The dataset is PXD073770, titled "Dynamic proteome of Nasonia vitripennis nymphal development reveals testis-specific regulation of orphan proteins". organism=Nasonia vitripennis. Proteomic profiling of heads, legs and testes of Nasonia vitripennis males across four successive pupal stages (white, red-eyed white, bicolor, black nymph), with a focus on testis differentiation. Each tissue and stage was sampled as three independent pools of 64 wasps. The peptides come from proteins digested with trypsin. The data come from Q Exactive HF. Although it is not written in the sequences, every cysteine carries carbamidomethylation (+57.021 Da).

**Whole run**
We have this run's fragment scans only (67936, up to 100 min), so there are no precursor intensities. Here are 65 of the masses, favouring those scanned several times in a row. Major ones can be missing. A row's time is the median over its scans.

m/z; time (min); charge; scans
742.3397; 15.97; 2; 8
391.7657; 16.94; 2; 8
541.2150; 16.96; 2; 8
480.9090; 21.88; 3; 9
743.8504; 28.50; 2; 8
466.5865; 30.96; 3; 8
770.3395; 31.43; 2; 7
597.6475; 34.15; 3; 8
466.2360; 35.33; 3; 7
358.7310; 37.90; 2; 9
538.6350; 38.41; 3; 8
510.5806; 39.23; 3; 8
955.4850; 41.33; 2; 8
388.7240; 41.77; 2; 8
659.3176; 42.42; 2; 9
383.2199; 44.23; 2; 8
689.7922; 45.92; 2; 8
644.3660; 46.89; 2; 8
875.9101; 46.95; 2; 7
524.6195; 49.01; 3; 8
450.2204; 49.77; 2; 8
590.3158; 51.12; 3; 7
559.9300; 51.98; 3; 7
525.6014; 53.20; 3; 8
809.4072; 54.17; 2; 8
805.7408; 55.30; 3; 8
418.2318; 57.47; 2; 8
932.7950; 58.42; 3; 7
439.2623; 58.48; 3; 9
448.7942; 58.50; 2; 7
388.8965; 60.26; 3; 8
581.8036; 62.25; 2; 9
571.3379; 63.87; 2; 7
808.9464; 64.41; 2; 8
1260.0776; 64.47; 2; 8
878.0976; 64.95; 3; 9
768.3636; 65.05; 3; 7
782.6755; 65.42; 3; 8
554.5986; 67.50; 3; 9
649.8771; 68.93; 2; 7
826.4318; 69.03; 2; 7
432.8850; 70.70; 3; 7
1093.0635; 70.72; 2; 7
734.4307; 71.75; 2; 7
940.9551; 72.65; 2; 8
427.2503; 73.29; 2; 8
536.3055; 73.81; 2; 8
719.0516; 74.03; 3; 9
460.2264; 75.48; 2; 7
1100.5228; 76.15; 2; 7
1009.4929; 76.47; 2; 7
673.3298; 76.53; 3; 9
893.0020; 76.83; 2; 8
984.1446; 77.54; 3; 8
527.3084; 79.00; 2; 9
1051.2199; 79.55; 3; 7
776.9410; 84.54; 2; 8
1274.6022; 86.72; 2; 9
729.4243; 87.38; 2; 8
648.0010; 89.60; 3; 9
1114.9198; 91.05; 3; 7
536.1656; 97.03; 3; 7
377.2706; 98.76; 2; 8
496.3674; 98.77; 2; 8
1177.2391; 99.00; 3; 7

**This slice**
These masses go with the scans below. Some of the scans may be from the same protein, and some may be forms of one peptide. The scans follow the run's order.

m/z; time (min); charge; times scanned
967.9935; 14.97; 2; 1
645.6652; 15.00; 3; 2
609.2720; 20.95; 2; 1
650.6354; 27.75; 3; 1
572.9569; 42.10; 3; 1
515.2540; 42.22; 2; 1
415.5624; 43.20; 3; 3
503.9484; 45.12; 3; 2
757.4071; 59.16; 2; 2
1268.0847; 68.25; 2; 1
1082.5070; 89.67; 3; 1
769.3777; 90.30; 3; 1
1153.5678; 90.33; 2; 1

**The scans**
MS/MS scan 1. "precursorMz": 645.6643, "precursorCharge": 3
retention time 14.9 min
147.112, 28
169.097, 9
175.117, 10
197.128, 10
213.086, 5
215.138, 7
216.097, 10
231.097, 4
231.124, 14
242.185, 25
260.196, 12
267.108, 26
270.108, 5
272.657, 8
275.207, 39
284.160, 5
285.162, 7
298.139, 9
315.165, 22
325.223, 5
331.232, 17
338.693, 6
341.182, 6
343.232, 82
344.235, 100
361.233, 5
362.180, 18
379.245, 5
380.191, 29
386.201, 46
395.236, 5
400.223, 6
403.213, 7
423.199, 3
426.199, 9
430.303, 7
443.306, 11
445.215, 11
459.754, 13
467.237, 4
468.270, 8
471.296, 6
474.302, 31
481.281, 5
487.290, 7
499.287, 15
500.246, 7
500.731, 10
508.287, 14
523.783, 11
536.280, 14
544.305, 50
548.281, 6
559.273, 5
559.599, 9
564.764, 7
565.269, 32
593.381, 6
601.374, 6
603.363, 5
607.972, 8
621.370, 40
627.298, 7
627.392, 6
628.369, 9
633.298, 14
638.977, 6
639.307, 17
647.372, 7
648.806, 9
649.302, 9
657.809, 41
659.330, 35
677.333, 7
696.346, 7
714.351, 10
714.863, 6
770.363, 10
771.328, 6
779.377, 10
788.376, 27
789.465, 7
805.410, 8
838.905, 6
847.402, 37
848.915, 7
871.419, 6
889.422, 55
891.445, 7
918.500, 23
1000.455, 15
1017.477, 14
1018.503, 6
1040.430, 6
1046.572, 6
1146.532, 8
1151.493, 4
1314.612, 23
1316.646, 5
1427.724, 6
Rank 1: IKHEIPAEQTEDGPDKK 99%
Interpreted peaks: y1 (147.112); int PA (169.097); int PD (213.086); int TE (231.097); b2 (242.185); int HE (267.108); int DGP (270.108); y5(2+) (272.657); y2 (275.207); int PAE (298.139); int PDK (341.182); b3-H2O (361.233); int HEI-H2O (362.180); b3 (379.245); int HEI (380.191); b7(2+) (395.236); int PAEQ (426.199); y8(2+) (445.215); b8(2+) (459.754); y4 (487.290); y9-NH3(2+) (500.731); b4 (508.287); b9(2+) (523.783); y5 (544.305); y10-H2O(2+) (564.764); y15(3+) (565.269); b5-H2O (603.363); y16(3+) (607.972); b5 (621.370); y12-H2O(2+) (648.806); y12-NH3(2+) (649.302); y12(2+) (657.809); y6 (659.330); b12(2+) (696.346); y13(2+) (714.351); y7-H2O (770.363); y7 (788.376); b7 (789.465); y15(2+) (847.402); y8-H2O (871.419); y8 (889.422); b8 (918.500); y9-NH3 (1000.455); y9 (1017.477); y10 (1146.532); y12 (1314.612)

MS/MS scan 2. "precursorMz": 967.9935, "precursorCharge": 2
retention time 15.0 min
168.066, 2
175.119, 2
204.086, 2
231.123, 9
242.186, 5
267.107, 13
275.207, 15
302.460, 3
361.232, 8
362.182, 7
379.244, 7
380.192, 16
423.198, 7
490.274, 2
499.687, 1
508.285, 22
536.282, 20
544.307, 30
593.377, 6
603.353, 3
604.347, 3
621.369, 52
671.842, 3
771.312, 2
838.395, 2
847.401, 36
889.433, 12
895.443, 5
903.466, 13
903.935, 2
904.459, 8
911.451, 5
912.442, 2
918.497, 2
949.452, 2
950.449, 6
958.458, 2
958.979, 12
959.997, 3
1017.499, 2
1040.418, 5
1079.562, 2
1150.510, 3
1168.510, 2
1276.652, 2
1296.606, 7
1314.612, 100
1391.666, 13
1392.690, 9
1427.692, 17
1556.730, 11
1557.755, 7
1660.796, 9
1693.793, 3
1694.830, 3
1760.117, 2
The same neutral mass as scan 1, in a different charge state and at about the same time. The peaks in common include scan 1's b4, b5, b8, y2, y5, y8, y12 and y15(2+).
Rank 1: IKHEIPAEQTEDGPDKK 99%
Interpreted peaks: b2 (242.186); int HE (267.107); y2 (275.207); b3-H2O (361.232); int HEI-H2O (362.182); b3 (379.244); int HEI (380.192); b4-H2O (490.274); b4 (508.285); y5 (544.307); a5 (593.377); b5-H2O (603.353); b5-NH3 (604.347); b5 (621.369); y15-H2O(2+) (838.395); y15(2+) (847.401); y8 (889.433); y16(2+) (911.451); b8 (918.497); precursor-H2O(2+) (958.979); b11 (1276.652); y12-H2O (1296.606); y12 (1314.612); b12 (1391.666); y13 (1427.692); y14 (1556.730); b15 (1660.796); y15 (1693.793)

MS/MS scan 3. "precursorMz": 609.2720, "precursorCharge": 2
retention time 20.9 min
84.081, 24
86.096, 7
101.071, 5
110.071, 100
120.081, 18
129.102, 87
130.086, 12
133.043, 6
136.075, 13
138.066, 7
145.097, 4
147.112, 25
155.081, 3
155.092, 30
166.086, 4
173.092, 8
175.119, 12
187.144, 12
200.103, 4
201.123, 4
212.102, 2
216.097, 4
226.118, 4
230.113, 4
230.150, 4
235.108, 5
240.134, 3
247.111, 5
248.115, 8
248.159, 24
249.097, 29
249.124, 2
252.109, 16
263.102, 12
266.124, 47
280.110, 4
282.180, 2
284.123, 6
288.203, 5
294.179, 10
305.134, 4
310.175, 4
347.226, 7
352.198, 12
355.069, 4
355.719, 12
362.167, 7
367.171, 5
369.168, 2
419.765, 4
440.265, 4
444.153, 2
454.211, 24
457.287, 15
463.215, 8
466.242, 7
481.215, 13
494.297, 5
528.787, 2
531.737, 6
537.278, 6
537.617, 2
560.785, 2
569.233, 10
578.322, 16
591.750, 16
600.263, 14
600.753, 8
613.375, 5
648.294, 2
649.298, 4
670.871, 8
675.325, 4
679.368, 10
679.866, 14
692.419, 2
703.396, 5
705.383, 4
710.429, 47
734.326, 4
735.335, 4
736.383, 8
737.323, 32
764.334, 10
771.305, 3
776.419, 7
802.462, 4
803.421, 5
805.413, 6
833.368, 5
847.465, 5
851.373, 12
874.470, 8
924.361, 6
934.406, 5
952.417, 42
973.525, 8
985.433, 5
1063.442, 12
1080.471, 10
Rank 1: HQTNPADCFK 99%
Interpreted peaks: imm. K-NH3 (84.081); imm. Q (101.071); imm. H (110.071); imm. F (120.081); y1-H2O (129.102); y1-NH3 (130.086); imm. C(cam) (133.043); y1 (147.112); int NP (212.102); int TN (216.097); int QT (230.113); b2-H2O (248.115); b2-NH3 (249.097); b2 (266.124); int PAD (284.123); y2 (294.179); b3 (367.171); y6(2+) (369.168); int PADC (444.153); y3 (454.211); b4 (481.215); y9-H2O(2+) (531.737); y4 (569.233); precursor-H2O(2+) (600.263); precursor-NH3(2+) (600.753); b6 (649.298); y6 (737.323); b7 (764.334); y7-H2O (833.368); y7 (851.373); b8 (924.361); y8-H2O (934.406); y8 (952.417); y9-NH3 (1063.442); y9 (1080.471)
Likely also present: TLHNPSDGYKPGVPGKR, charge 3, m/z 608.32; its peaks: y1 (175.119); b3 (352.198); y4 (457.287); b4 (466.242); y6 (613.375); y7 (710.429); b9 (985.433)

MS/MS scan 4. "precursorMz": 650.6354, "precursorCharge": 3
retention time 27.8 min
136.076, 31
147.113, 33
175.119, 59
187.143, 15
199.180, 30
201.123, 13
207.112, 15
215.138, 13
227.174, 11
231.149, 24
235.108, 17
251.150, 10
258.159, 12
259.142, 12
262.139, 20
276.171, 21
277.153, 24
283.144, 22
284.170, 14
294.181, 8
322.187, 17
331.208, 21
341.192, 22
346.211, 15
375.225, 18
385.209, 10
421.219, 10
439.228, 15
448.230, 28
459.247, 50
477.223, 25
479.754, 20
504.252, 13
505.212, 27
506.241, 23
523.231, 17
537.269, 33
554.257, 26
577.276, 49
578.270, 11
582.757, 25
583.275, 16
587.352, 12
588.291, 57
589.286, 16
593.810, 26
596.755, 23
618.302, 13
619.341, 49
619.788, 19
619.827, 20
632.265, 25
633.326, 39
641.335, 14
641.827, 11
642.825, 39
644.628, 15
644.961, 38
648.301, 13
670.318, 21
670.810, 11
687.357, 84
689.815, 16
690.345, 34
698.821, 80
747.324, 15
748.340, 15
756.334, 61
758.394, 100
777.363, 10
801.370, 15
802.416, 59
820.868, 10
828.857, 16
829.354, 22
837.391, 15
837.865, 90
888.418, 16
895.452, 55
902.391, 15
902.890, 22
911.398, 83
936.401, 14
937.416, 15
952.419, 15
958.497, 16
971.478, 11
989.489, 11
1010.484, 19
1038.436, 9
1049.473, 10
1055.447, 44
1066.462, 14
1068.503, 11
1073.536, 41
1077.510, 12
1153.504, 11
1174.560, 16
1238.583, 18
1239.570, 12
Rank 1: KFYDGTGGNDHAVEHFR 99%
Interpreted peaks: imm. Y (136.076); y1 (175.119); b2-H2O (258.159); b2-NH3 (259.142); b2 (276.171); y2 (322.187); b3-H2O (421.219); y7(2+) (448.230); y3 (459.247); b4 (554.257); y10-NH3(2+) (582.757); y4 (588.291); b11(2+) (596.755); y11(2+) (619.788); precursor-H2O(3+) (644.628); precursor-NH3(3+) (644.961); y5 (687.357); y13-H2O(2+) (689.815); y13(2+) (698.821); y14-H2O(2+) (747.324); y14(2+) (756.334); y6 (758.394); y15-H2O(2+) (828.857); y15-NH3(2+) (829.354); y15(2+) (837.865); y7 (895.452); y16-H2O(2+) (902.391); y16-NH3(2+) (902.890); y16(2+) (911.398); y8 (1010.484); b10 (1055.447)
Likely also present: FSNDM[+15.9949]IACAQK, charge 2, m/z 650.78; its peaks: y1 (147.113); b2 (235.108); y3 (346.211); y4 (506.241); y5 (577.276); y7 (837.391); y8 (952.419); y9 (1066.462); y10 (1153.504)

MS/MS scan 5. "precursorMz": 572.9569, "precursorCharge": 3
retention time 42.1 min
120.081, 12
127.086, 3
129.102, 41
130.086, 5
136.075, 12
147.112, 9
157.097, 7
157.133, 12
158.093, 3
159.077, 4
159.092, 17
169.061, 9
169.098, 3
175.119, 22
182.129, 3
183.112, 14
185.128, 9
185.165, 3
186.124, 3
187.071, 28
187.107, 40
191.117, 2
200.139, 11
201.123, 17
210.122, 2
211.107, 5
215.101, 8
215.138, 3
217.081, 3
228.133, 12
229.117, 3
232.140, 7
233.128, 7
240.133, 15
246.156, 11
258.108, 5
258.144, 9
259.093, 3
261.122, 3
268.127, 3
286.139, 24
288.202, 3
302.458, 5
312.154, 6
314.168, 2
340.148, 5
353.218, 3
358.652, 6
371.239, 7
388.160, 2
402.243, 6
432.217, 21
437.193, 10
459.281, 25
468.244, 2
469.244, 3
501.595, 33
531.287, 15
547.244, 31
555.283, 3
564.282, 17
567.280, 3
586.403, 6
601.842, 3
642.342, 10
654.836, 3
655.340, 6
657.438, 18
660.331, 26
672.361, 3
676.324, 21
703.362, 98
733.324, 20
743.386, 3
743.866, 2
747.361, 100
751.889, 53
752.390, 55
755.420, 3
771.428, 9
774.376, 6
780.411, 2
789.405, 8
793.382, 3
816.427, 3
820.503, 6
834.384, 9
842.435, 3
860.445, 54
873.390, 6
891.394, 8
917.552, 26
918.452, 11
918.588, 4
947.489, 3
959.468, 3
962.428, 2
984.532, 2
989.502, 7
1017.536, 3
Rank 1: IAEKEALAGTWDGEAR 99%
Interpreted peaks: a2 (157.133); y1-NH3 (158.093); imm. W (159.092); y1 (175.119); b2 (185.128); y2 (246.156); b3 (314.168); y6-NH3(2+) (358.652); y4 (432.217); y8-H2O(2+) (437.193); y5 (547.244); precursor-NH3(3+) (567.280); b6 (642.342); y6 (733.324); b7 (755.420); y15-H2O(2+) (793.382); y7 (834.384); y8-H2O (873.390); y8 (891.394); y9 (962.428); b10 (984.532)
Likely also present: EGVLSEENLR, charge 2, m/z 573.29; its peaks: b2 (187.071); b3 (286.139); y2 (288.202); y3 (402.243); y4 (531.287); y5 (660.331); y6 (747.361); y7 (860.445)

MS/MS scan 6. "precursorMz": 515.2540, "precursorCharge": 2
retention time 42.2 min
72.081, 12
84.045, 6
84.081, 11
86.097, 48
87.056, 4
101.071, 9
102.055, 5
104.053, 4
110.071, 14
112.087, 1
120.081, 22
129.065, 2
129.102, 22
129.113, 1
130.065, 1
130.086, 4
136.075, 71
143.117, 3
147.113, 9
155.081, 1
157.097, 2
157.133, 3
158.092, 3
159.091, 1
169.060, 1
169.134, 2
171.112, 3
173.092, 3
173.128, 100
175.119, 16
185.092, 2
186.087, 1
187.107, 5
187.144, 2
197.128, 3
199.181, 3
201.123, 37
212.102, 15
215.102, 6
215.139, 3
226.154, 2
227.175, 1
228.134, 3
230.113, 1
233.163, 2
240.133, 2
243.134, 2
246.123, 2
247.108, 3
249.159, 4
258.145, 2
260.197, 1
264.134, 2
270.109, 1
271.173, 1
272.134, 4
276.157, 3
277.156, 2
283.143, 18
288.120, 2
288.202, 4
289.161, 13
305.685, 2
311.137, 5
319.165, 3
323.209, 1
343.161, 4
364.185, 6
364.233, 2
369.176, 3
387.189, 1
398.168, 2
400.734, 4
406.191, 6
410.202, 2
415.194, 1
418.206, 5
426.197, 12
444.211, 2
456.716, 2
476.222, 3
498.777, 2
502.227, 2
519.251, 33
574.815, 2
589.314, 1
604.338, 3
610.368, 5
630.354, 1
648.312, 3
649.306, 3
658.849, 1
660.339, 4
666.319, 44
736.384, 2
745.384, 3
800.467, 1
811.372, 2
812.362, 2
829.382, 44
Rank 1: SLYFTENR 99%
Interpreted peaks: imm. E-H2O (84.045); imm. L/I (86.097); imm. N (87.056); imm. E (102.055); imm. R-NH3 (112.087); imm. F (120.081); imm. R (129.113); imm. Y (136.075); y1-NH3 (158.092); a2 (173.128); y1 (175.119); b2 (201.123); int LY-CO (249.159); y2-NH3 (272.134); int LY (277.156); int YF-CO (283.143); y2 (289.161); int YF (311.137); b3 (364.185); y6-H2O(2+) (406.191); y6(2+) (415.194); y3 (418.206); y4-NH3 (502.227); y4 (519.251); y5-H2O (648.312); y5 (666.319); y6-H2O (811.372); y6-NH3 (812.362); y6 (829.382)

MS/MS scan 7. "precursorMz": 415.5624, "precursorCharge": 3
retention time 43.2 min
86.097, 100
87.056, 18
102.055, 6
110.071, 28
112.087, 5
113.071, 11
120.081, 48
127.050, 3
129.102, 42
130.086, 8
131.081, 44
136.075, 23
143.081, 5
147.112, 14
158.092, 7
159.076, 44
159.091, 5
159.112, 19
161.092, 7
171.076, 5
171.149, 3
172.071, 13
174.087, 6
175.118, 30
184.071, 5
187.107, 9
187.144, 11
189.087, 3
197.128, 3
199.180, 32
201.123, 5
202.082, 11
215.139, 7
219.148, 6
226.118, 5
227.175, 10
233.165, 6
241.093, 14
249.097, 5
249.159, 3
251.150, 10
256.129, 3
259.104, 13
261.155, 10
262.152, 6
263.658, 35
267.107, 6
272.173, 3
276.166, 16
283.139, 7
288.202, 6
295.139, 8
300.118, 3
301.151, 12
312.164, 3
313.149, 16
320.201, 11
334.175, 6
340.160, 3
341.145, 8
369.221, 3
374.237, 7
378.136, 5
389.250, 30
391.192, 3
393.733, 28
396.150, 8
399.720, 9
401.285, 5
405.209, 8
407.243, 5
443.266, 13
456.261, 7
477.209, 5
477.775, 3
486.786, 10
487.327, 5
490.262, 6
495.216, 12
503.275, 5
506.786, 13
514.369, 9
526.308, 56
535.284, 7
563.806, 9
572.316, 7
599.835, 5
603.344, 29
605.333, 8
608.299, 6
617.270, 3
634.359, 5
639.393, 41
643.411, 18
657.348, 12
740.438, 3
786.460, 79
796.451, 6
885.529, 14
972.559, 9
Rank 1: TGNSVFLHITR 99%
Interpreted peaks: imm. L/I (86.097); imm. N (87.056); imm. H (110.071); imm. R-NH3 (112.087); imm. F (120.081); a2 (131.081); y1-NH3 (158.092); b2 (159.076); int SV-CO (159.112); int GN (172.071); int NS-CO (174.087); y1 (175.118); int NS-H2O (184.071); int SV (187.107); int IT-CO (187.144); int IT-H2O (197.128); int NS (202.082); int IT (215.139); int GNS-H2O (241.093); int LH (251.150); int GNS (259.104); y4(2+) (263.658); y2 (276.166); int NSV-H2O (283.139); int NSV (301.151); y5(2+) (320.201); int SVF (334.175); y3 (389.250); y6(2+) (393.733); y7(2+) (443.266); y8-H2O(2+) (477.775); y8(2+) (486.786); y4 (526.308); y10-NH3(2+) (563.806); y10(2+) (572.316); y5 (639.393); y6 (786.460); y7 (885.529); y8 (972.559)

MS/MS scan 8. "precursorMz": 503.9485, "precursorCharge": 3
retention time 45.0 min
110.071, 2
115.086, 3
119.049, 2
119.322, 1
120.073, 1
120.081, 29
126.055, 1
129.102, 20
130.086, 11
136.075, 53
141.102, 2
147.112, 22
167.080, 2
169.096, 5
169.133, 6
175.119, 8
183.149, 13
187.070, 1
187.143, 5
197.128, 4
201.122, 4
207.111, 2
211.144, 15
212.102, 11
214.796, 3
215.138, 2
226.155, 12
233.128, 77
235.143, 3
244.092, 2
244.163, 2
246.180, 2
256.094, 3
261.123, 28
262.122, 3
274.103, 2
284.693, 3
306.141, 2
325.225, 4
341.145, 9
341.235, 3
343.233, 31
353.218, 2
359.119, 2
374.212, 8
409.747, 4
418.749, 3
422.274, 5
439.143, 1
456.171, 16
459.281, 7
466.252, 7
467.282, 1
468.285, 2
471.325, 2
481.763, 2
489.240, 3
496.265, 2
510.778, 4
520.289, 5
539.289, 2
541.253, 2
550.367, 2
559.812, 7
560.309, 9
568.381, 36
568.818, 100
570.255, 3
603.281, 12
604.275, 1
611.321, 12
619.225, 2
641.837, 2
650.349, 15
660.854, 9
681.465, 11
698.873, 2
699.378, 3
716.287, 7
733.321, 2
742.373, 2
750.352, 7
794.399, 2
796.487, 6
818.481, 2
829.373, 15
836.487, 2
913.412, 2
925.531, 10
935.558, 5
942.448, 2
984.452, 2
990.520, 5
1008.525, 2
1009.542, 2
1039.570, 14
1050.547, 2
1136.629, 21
Rank 1: IPYPNEDLPKPVK 99%
Interpreted peaks: y1-H2O (129.102); y1-NH3 (130.086); imm. Y (136.075); y1 (147.112); int PV-CO (169.133); a2 (183.149); int PV (197.128); b2 (211.144); int PN (212.102); int PK (226.155); int PY-CO (233.128); int NE (244.092); y2 (246.180); int PY (261.123); y5(2+) (284.693); y3-H2O (325.225); int PNE (341.145); y6(2+) (341.235); y3 (343.233); int NED (359.119); b3 (374.212); int PKPV (422.274); int PNED (456.171); y12(3+) (466.252); y4 (471.325); y9(2+) (520.289); y10-H2O(2+) (559.812); y10-NH3(2+) (560.309); y5 (568.381); y10(2+) (568.818); y11-NH3(2+) (641.837); y11(2+) (650.349); y6 (681.465); y12(2+) (698.873); y12(2+) 13C (699.378); int PYPNED (716.287); y7 (796.487); b7 (829.373); y8 (925.531); b8 (942.448); y9 (1039.570); y10 (1136.629)

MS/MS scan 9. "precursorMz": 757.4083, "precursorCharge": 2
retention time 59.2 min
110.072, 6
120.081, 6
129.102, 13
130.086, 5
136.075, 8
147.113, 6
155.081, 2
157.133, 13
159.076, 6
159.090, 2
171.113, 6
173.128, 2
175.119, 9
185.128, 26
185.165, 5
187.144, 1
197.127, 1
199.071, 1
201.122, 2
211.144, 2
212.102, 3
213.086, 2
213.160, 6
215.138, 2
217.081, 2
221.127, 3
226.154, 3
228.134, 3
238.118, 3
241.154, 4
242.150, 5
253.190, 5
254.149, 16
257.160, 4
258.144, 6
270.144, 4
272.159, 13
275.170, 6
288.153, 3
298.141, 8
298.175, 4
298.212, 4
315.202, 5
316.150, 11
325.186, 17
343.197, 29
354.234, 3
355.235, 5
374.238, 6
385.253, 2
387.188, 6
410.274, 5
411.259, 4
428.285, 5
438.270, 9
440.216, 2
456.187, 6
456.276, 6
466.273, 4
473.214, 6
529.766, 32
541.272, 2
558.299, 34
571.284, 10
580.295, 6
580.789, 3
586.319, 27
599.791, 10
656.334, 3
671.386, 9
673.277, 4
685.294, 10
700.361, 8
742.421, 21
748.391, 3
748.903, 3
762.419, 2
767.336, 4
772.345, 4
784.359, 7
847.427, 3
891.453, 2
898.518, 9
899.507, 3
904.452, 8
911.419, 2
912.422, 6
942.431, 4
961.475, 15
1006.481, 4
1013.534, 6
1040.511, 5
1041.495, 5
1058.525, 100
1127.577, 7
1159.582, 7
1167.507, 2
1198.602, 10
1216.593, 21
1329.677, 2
Rank 1: LAIGTPGGFNPDVQK 90%
Interpreted peaks: imm. F (120.081); y1-H2O (129.102); y1-NH3 (130.086); y1 (147.113); int PG (155.081); a2 (157.133); int GT (159.076); int IG (171.113); b2 (185.128); int NP (212.102); int PD (213.086); int VQ (228.134); int AIG (242.150); int IGT-H2O (254.149); y2-H2O (257.160); y2-NH3 (258.144); int IGT (272.159); y2 (275.170); b3 (298.212); int AIGT (343.197); b4 (355.235); y3 (374.238); a5 (428.285); b5-H2O (438.270); int PDVQ (440.216); b5 (456.276); int PGGFN (473.214); y10(2+) (529.766); y11-H2O(2+) (571.284); y11(2+) (580.295); y5 (586.319); y12-H2O(2+) (599.791); y13-H2O(2+) (656.334); y6 (700.361); precursor-H2O(2+) (748.391); y7 (847.427); y8 (904.452); y9 (961.475); y10-H2O (1040.511); y10-NH3 (1041.495); y10 (1058.525); y11 (1159.582); y12 (1216.593); y13 (1329.677)

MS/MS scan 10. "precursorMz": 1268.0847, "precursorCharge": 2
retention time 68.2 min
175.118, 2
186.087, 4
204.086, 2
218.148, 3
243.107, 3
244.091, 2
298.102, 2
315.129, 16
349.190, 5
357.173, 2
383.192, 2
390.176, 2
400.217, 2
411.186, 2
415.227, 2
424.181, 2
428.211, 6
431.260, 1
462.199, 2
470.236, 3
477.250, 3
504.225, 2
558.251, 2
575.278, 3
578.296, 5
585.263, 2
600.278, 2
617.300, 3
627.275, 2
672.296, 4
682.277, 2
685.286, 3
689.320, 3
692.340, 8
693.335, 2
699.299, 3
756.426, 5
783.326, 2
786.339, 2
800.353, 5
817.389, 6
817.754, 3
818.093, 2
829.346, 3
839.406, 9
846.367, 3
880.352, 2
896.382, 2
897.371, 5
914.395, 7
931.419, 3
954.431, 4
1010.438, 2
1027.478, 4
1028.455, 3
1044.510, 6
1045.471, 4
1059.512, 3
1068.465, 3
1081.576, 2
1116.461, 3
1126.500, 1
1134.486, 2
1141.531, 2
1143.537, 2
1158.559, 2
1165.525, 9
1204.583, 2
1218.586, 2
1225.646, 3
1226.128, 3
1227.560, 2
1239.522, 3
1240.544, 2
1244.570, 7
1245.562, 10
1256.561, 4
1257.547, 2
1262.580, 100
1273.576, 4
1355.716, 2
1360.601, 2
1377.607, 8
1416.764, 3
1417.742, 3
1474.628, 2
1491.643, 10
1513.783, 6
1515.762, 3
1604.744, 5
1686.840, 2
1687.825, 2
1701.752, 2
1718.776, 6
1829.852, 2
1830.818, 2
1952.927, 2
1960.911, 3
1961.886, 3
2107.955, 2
Rank 1: ANEIFNQNLNDPPNDFNTQMAK 99%
Interpreted peaks: b2 (186.087); y2 (218.148); int NQ (243.107); int NE (244.091); b3-NH3 (298.102); b3 (315.129); y3 (349.190); int NEI (357.173); int FNQ (390.176); a4 (400.217); b4-NH3 (411.186); int NDPP (424.181); b4 (428.211); int NQNL (470.236); y4 (477.250); b5-NH3 (558.251); b5 (575.278); y5 (578.296); b6-NH3 (672.296); b6 (689.320); y6 (692.340); b7-NH3 (800.353); b7 (817.389); y7 (839.406); b8-NH3 (914.395); b8 (931.419); y8 (954.431); b9-NH3 (1027.478); b9 (1044.510); y18-H2O(2+) (1045.471); y9 (1068.465); b10-NH3 (1141.531); b10 (1158.559); y10 (1165.525); y11-H2O (1244.570); y11-NH3 (1245.562); b11-NH3 (1256.561); y11 (1262.580); b11 (1273.576); y12-NH3 (1360.601); y12 (1377.607); y13-NH3 (1474.628); y13 (1491.643); y14 (1604.744); y15-NH3 (1701.752); y15 (1718.776); y17 (1960.911); y18 (2107.955)

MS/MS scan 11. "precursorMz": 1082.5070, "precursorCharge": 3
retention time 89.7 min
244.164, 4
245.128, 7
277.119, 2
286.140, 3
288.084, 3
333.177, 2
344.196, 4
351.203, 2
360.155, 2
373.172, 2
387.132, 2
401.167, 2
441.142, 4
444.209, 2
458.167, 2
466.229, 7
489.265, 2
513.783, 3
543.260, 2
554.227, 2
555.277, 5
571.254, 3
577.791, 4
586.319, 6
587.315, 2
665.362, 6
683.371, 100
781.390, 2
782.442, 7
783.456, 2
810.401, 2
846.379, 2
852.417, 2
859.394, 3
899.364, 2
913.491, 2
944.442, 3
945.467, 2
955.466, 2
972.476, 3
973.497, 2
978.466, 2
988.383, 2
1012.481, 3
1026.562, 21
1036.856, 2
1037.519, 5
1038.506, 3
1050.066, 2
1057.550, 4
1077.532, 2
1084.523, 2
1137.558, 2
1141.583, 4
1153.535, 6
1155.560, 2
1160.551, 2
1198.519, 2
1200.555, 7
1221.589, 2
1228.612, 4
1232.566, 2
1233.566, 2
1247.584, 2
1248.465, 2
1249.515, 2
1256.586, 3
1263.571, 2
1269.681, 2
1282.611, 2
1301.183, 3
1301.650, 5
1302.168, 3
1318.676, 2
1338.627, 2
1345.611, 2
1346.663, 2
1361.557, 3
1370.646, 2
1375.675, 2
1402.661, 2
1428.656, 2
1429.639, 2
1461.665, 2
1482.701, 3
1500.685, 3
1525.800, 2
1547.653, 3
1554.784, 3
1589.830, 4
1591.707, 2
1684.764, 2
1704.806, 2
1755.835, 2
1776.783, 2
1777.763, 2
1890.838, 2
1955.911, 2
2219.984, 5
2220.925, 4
Rank 1: GLDSATQWLMEHISDADFSDPFVPPGVDAK 99%
Interpreted peaks: int PF (245.128); b3 (286.140); y3 (333.177); int PFV (344.196); int VPPG (351.203); int DPF (360.155); b4 (373.172); b5 (444.209); int PPGVD (466.229); y5 (489.265); y10(2+) (513.783); y6 (586.319); y7-H2O (665.362); y7 (683.371); y15(2+) (781.390); y8 (782.442); b8 (859.394); b9 (972.476); y10 (1026.562); y11 (1141.583); y12 (1228.612); b11 (1232.566); b11 13C (1233.566); y13 (1375.675); y26-NH3(2+) (1428.656); b13 (1482.701); b15 (1684.764); b20 (2219.984)

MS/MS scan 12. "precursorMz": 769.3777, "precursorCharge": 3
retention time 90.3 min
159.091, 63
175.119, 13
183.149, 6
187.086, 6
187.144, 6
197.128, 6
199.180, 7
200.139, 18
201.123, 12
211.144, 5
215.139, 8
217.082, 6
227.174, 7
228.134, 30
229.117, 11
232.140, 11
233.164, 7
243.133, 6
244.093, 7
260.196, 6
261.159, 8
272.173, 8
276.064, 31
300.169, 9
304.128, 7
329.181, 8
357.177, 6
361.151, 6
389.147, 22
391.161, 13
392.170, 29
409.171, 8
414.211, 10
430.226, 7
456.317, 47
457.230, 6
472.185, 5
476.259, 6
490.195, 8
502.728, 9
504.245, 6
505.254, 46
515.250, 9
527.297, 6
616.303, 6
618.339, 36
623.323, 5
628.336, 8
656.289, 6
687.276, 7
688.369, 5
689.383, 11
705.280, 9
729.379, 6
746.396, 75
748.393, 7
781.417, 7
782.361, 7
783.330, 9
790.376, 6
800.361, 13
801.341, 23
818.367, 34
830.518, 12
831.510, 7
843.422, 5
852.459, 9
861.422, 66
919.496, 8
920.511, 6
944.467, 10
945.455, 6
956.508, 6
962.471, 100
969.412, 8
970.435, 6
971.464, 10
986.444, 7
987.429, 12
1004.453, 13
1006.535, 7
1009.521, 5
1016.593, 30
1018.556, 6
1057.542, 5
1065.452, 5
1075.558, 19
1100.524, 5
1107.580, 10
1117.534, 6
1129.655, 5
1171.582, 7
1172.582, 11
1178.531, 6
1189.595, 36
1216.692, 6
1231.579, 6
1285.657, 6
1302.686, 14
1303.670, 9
Rank 1: CDLTTNLWLNLTDGAILCGR 99%
Interpreted peaks: imm. W (159.091); y1 (175.119); int LT-CO (187.144); int LT-H2O (197.128); int IL-CO (199.180); int NL-CO (200.139); int DL-CO (201.123); int LT (215.139); int TD (217.082); int IL (227.174); int NL (228.134); int DL (229.117); y2 (232.140); int LW-CO (272.173); b2 (276.064); int LW (300.169); int TNL (329.181); int DGAI (357.177); a3 (361.151); b3 (389.147); y3 (392.170); int NLW (414.211); int LTTN (430.226); b4-H2O (472.185); b4 (490.195); y4 (505.254); int NLWL (527.297); y5 (618.339); b6-H2O (687.276); b6 (705.280); y7 (746.396); a7 (790.376); b7-H2O (800.361); b7-NH3 (801.341); b7 (818.367); y8 (861.422); y9-H2O (944.467); y9 (962.471); b8-H2O (986.444); b8-NH3 (987.429); b8 (1004.453); y10-H2O (1057.542); y10 (1075.558); b9 (1117.534); y11-H2O (1171.582); y11-NH3 (1172.582); y11 (1189.595); b10 (1231.579); y12-NH3 (1285.657); y12 (1302.686)
Likely also present: AGDTAVIVEDIITSGSSVIETVK, charge 3, m/z 768.75; its peaks: b3 (244.093); b10 (971.464); y10 (1006.535); y11 (1107.580)

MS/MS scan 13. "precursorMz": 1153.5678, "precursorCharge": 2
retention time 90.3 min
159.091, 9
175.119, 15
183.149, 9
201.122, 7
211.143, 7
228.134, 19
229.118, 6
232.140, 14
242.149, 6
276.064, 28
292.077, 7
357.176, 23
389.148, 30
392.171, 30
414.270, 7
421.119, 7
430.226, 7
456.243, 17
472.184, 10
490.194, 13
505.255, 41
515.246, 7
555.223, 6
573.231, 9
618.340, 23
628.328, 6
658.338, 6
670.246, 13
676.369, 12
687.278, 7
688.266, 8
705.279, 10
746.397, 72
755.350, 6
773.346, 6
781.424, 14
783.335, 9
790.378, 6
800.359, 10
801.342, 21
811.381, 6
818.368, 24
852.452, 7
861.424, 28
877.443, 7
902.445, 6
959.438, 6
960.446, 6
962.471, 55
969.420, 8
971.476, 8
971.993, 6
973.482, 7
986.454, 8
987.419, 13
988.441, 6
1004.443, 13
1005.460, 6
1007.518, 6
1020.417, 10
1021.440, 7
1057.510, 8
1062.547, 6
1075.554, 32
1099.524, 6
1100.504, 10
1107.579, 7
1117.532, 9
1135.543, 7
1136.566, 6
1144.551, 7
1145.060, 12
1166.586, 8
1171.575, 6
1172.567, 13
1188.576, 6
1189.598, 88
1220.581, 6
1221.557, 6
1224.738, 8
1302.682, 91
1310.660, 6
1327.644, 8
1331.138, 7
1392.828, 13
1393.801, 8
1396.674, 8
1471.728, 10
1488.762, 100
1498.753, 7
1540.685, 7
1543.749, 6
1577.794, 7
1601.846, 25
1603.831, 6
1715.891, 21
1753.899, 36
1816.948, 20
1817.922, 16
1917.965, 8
Same neutral mass as scan 12, in a different charge state and at about the same time. Recurring here: that scan's y4, y5, y7, y8, y9, y10, y11 and y12.
Rank 1: CDLTTNLWLNLTDGAILCGR 99%
Interpreted peaks: imm. W (159.091); y1 (175.119); int DL-CO (201.122); int NL (228.134); int DL (229.118); y2 (232.140); int GAI (242.149); b2 (276.064); int DGAI (357.176); b3 (389.148); y3 (392.171); int LTTN (430.226); b4-H2O (472.184); b4 (490.194); y4 (505.255); b5-H2O (573.231); y5 (618.340); b6-H2O (687.278); b6-NH3 (688.266); b6 (705.279); y7 (746.397); a7 (790.378); b7-H2O (800.359); b7-NH3 (801.342); b7 (818.368); y8 (861.424); y9 (962.471); b8-NH3 (987.419); b8 (1004.443); y18-NH3(2+) (1007.518); y10 (1075.554); b9-H2O (1099.524); b9-NH3 (1100.504); b9 (1117.532); precursor-H2O(2+) (1144.551); precursor-NH3(2+) (1145.060); y11-NH3 (1172.567); y11 (1189.598); y12 (1302.682); b11-NH3 (1327.644); y13-NH3 (1471.728); y13 (1488.762); y14 (1601.846); y15 (1715.891); y16 (1816.948); y17 (1917.965)

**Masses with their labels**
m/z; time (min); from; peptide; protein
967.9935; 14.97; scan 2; IKHEIPAEQTEDGPDKK; Ubiquitin carboxyl-terminal hydrolase (A0A7M7QS81)
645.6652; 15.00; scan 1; IKHEIPAEQTEDGPDKK; Ubiquitin carboxyl-terminal hydrolase (A0A7M7QS81)
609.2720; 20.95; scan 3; HQTNPADCFK; Ubiquitin carboxyl-terminal hydrolase (A0A7M7QS81)
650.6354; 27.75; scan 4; KFYDGTGGNDHAVEHFR; Ubiquitin carboxyl-terminal hydrolase (A0A7M7QS81)
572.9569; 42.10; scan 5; IAEKEALAGTWDGEAR; Ubiquitin carboxyl-terminal hydrolase (A0A7M7QS81)
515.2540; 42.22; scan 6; SLYFTENR; Ubiquitin carboxyl-terminal hydrolase (A0A7M7QS81)
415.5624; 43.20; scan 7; TGNSVFLHITR; Ubiquitin carboxyl-terminal hydrolase (A0A7M7QS81)
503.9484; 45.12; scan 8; IPYPNEDLPKPVK; Ubiquitin carboxyl-terminal hydrolase (A0A7M7QS81)
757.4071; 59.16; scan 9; LAIGTPGGFNPDVQK; Ubiquitin carboxyl-terminal hydrolase (A0A7M7QS81)
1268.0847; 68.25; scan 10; ANEIFNQNLNDPPNDFNTQMAK; Ubiquitin carboxyl-terminal hydrolase (A0A7M7QS81)
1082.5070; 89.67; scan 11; GLDSATQWLMEHISDADFSDPFVPPGVDAK; Ubiquitin carboxyl-terminal hydrolase (A0A7M7QS81)
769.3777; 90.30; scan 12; CDLTTNLWLNLTDGAILCGR; Ubiquitin carboxyl-terminal hydrolase (A0A7M7QS81)
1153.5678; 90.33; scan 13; CDLTTNLWLNLTDGAILCGR; Ubiquitin carboxyl-terminal hydrolase (A0A7M7QS81)

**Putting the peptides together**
- Scans 1, 2, 3, 4, 5, 6, 7, 8, 9, 10, 11, 12 and 13: 11 peptides of Ubiquitin carboxyl-terminal hydrolase (100122689, A0A7M7QS81). These scans cover residues 60-87, 91-105, 123-135, 150-165, 192-228, 349-370, 437-446 and 631-668 of its 799 residues.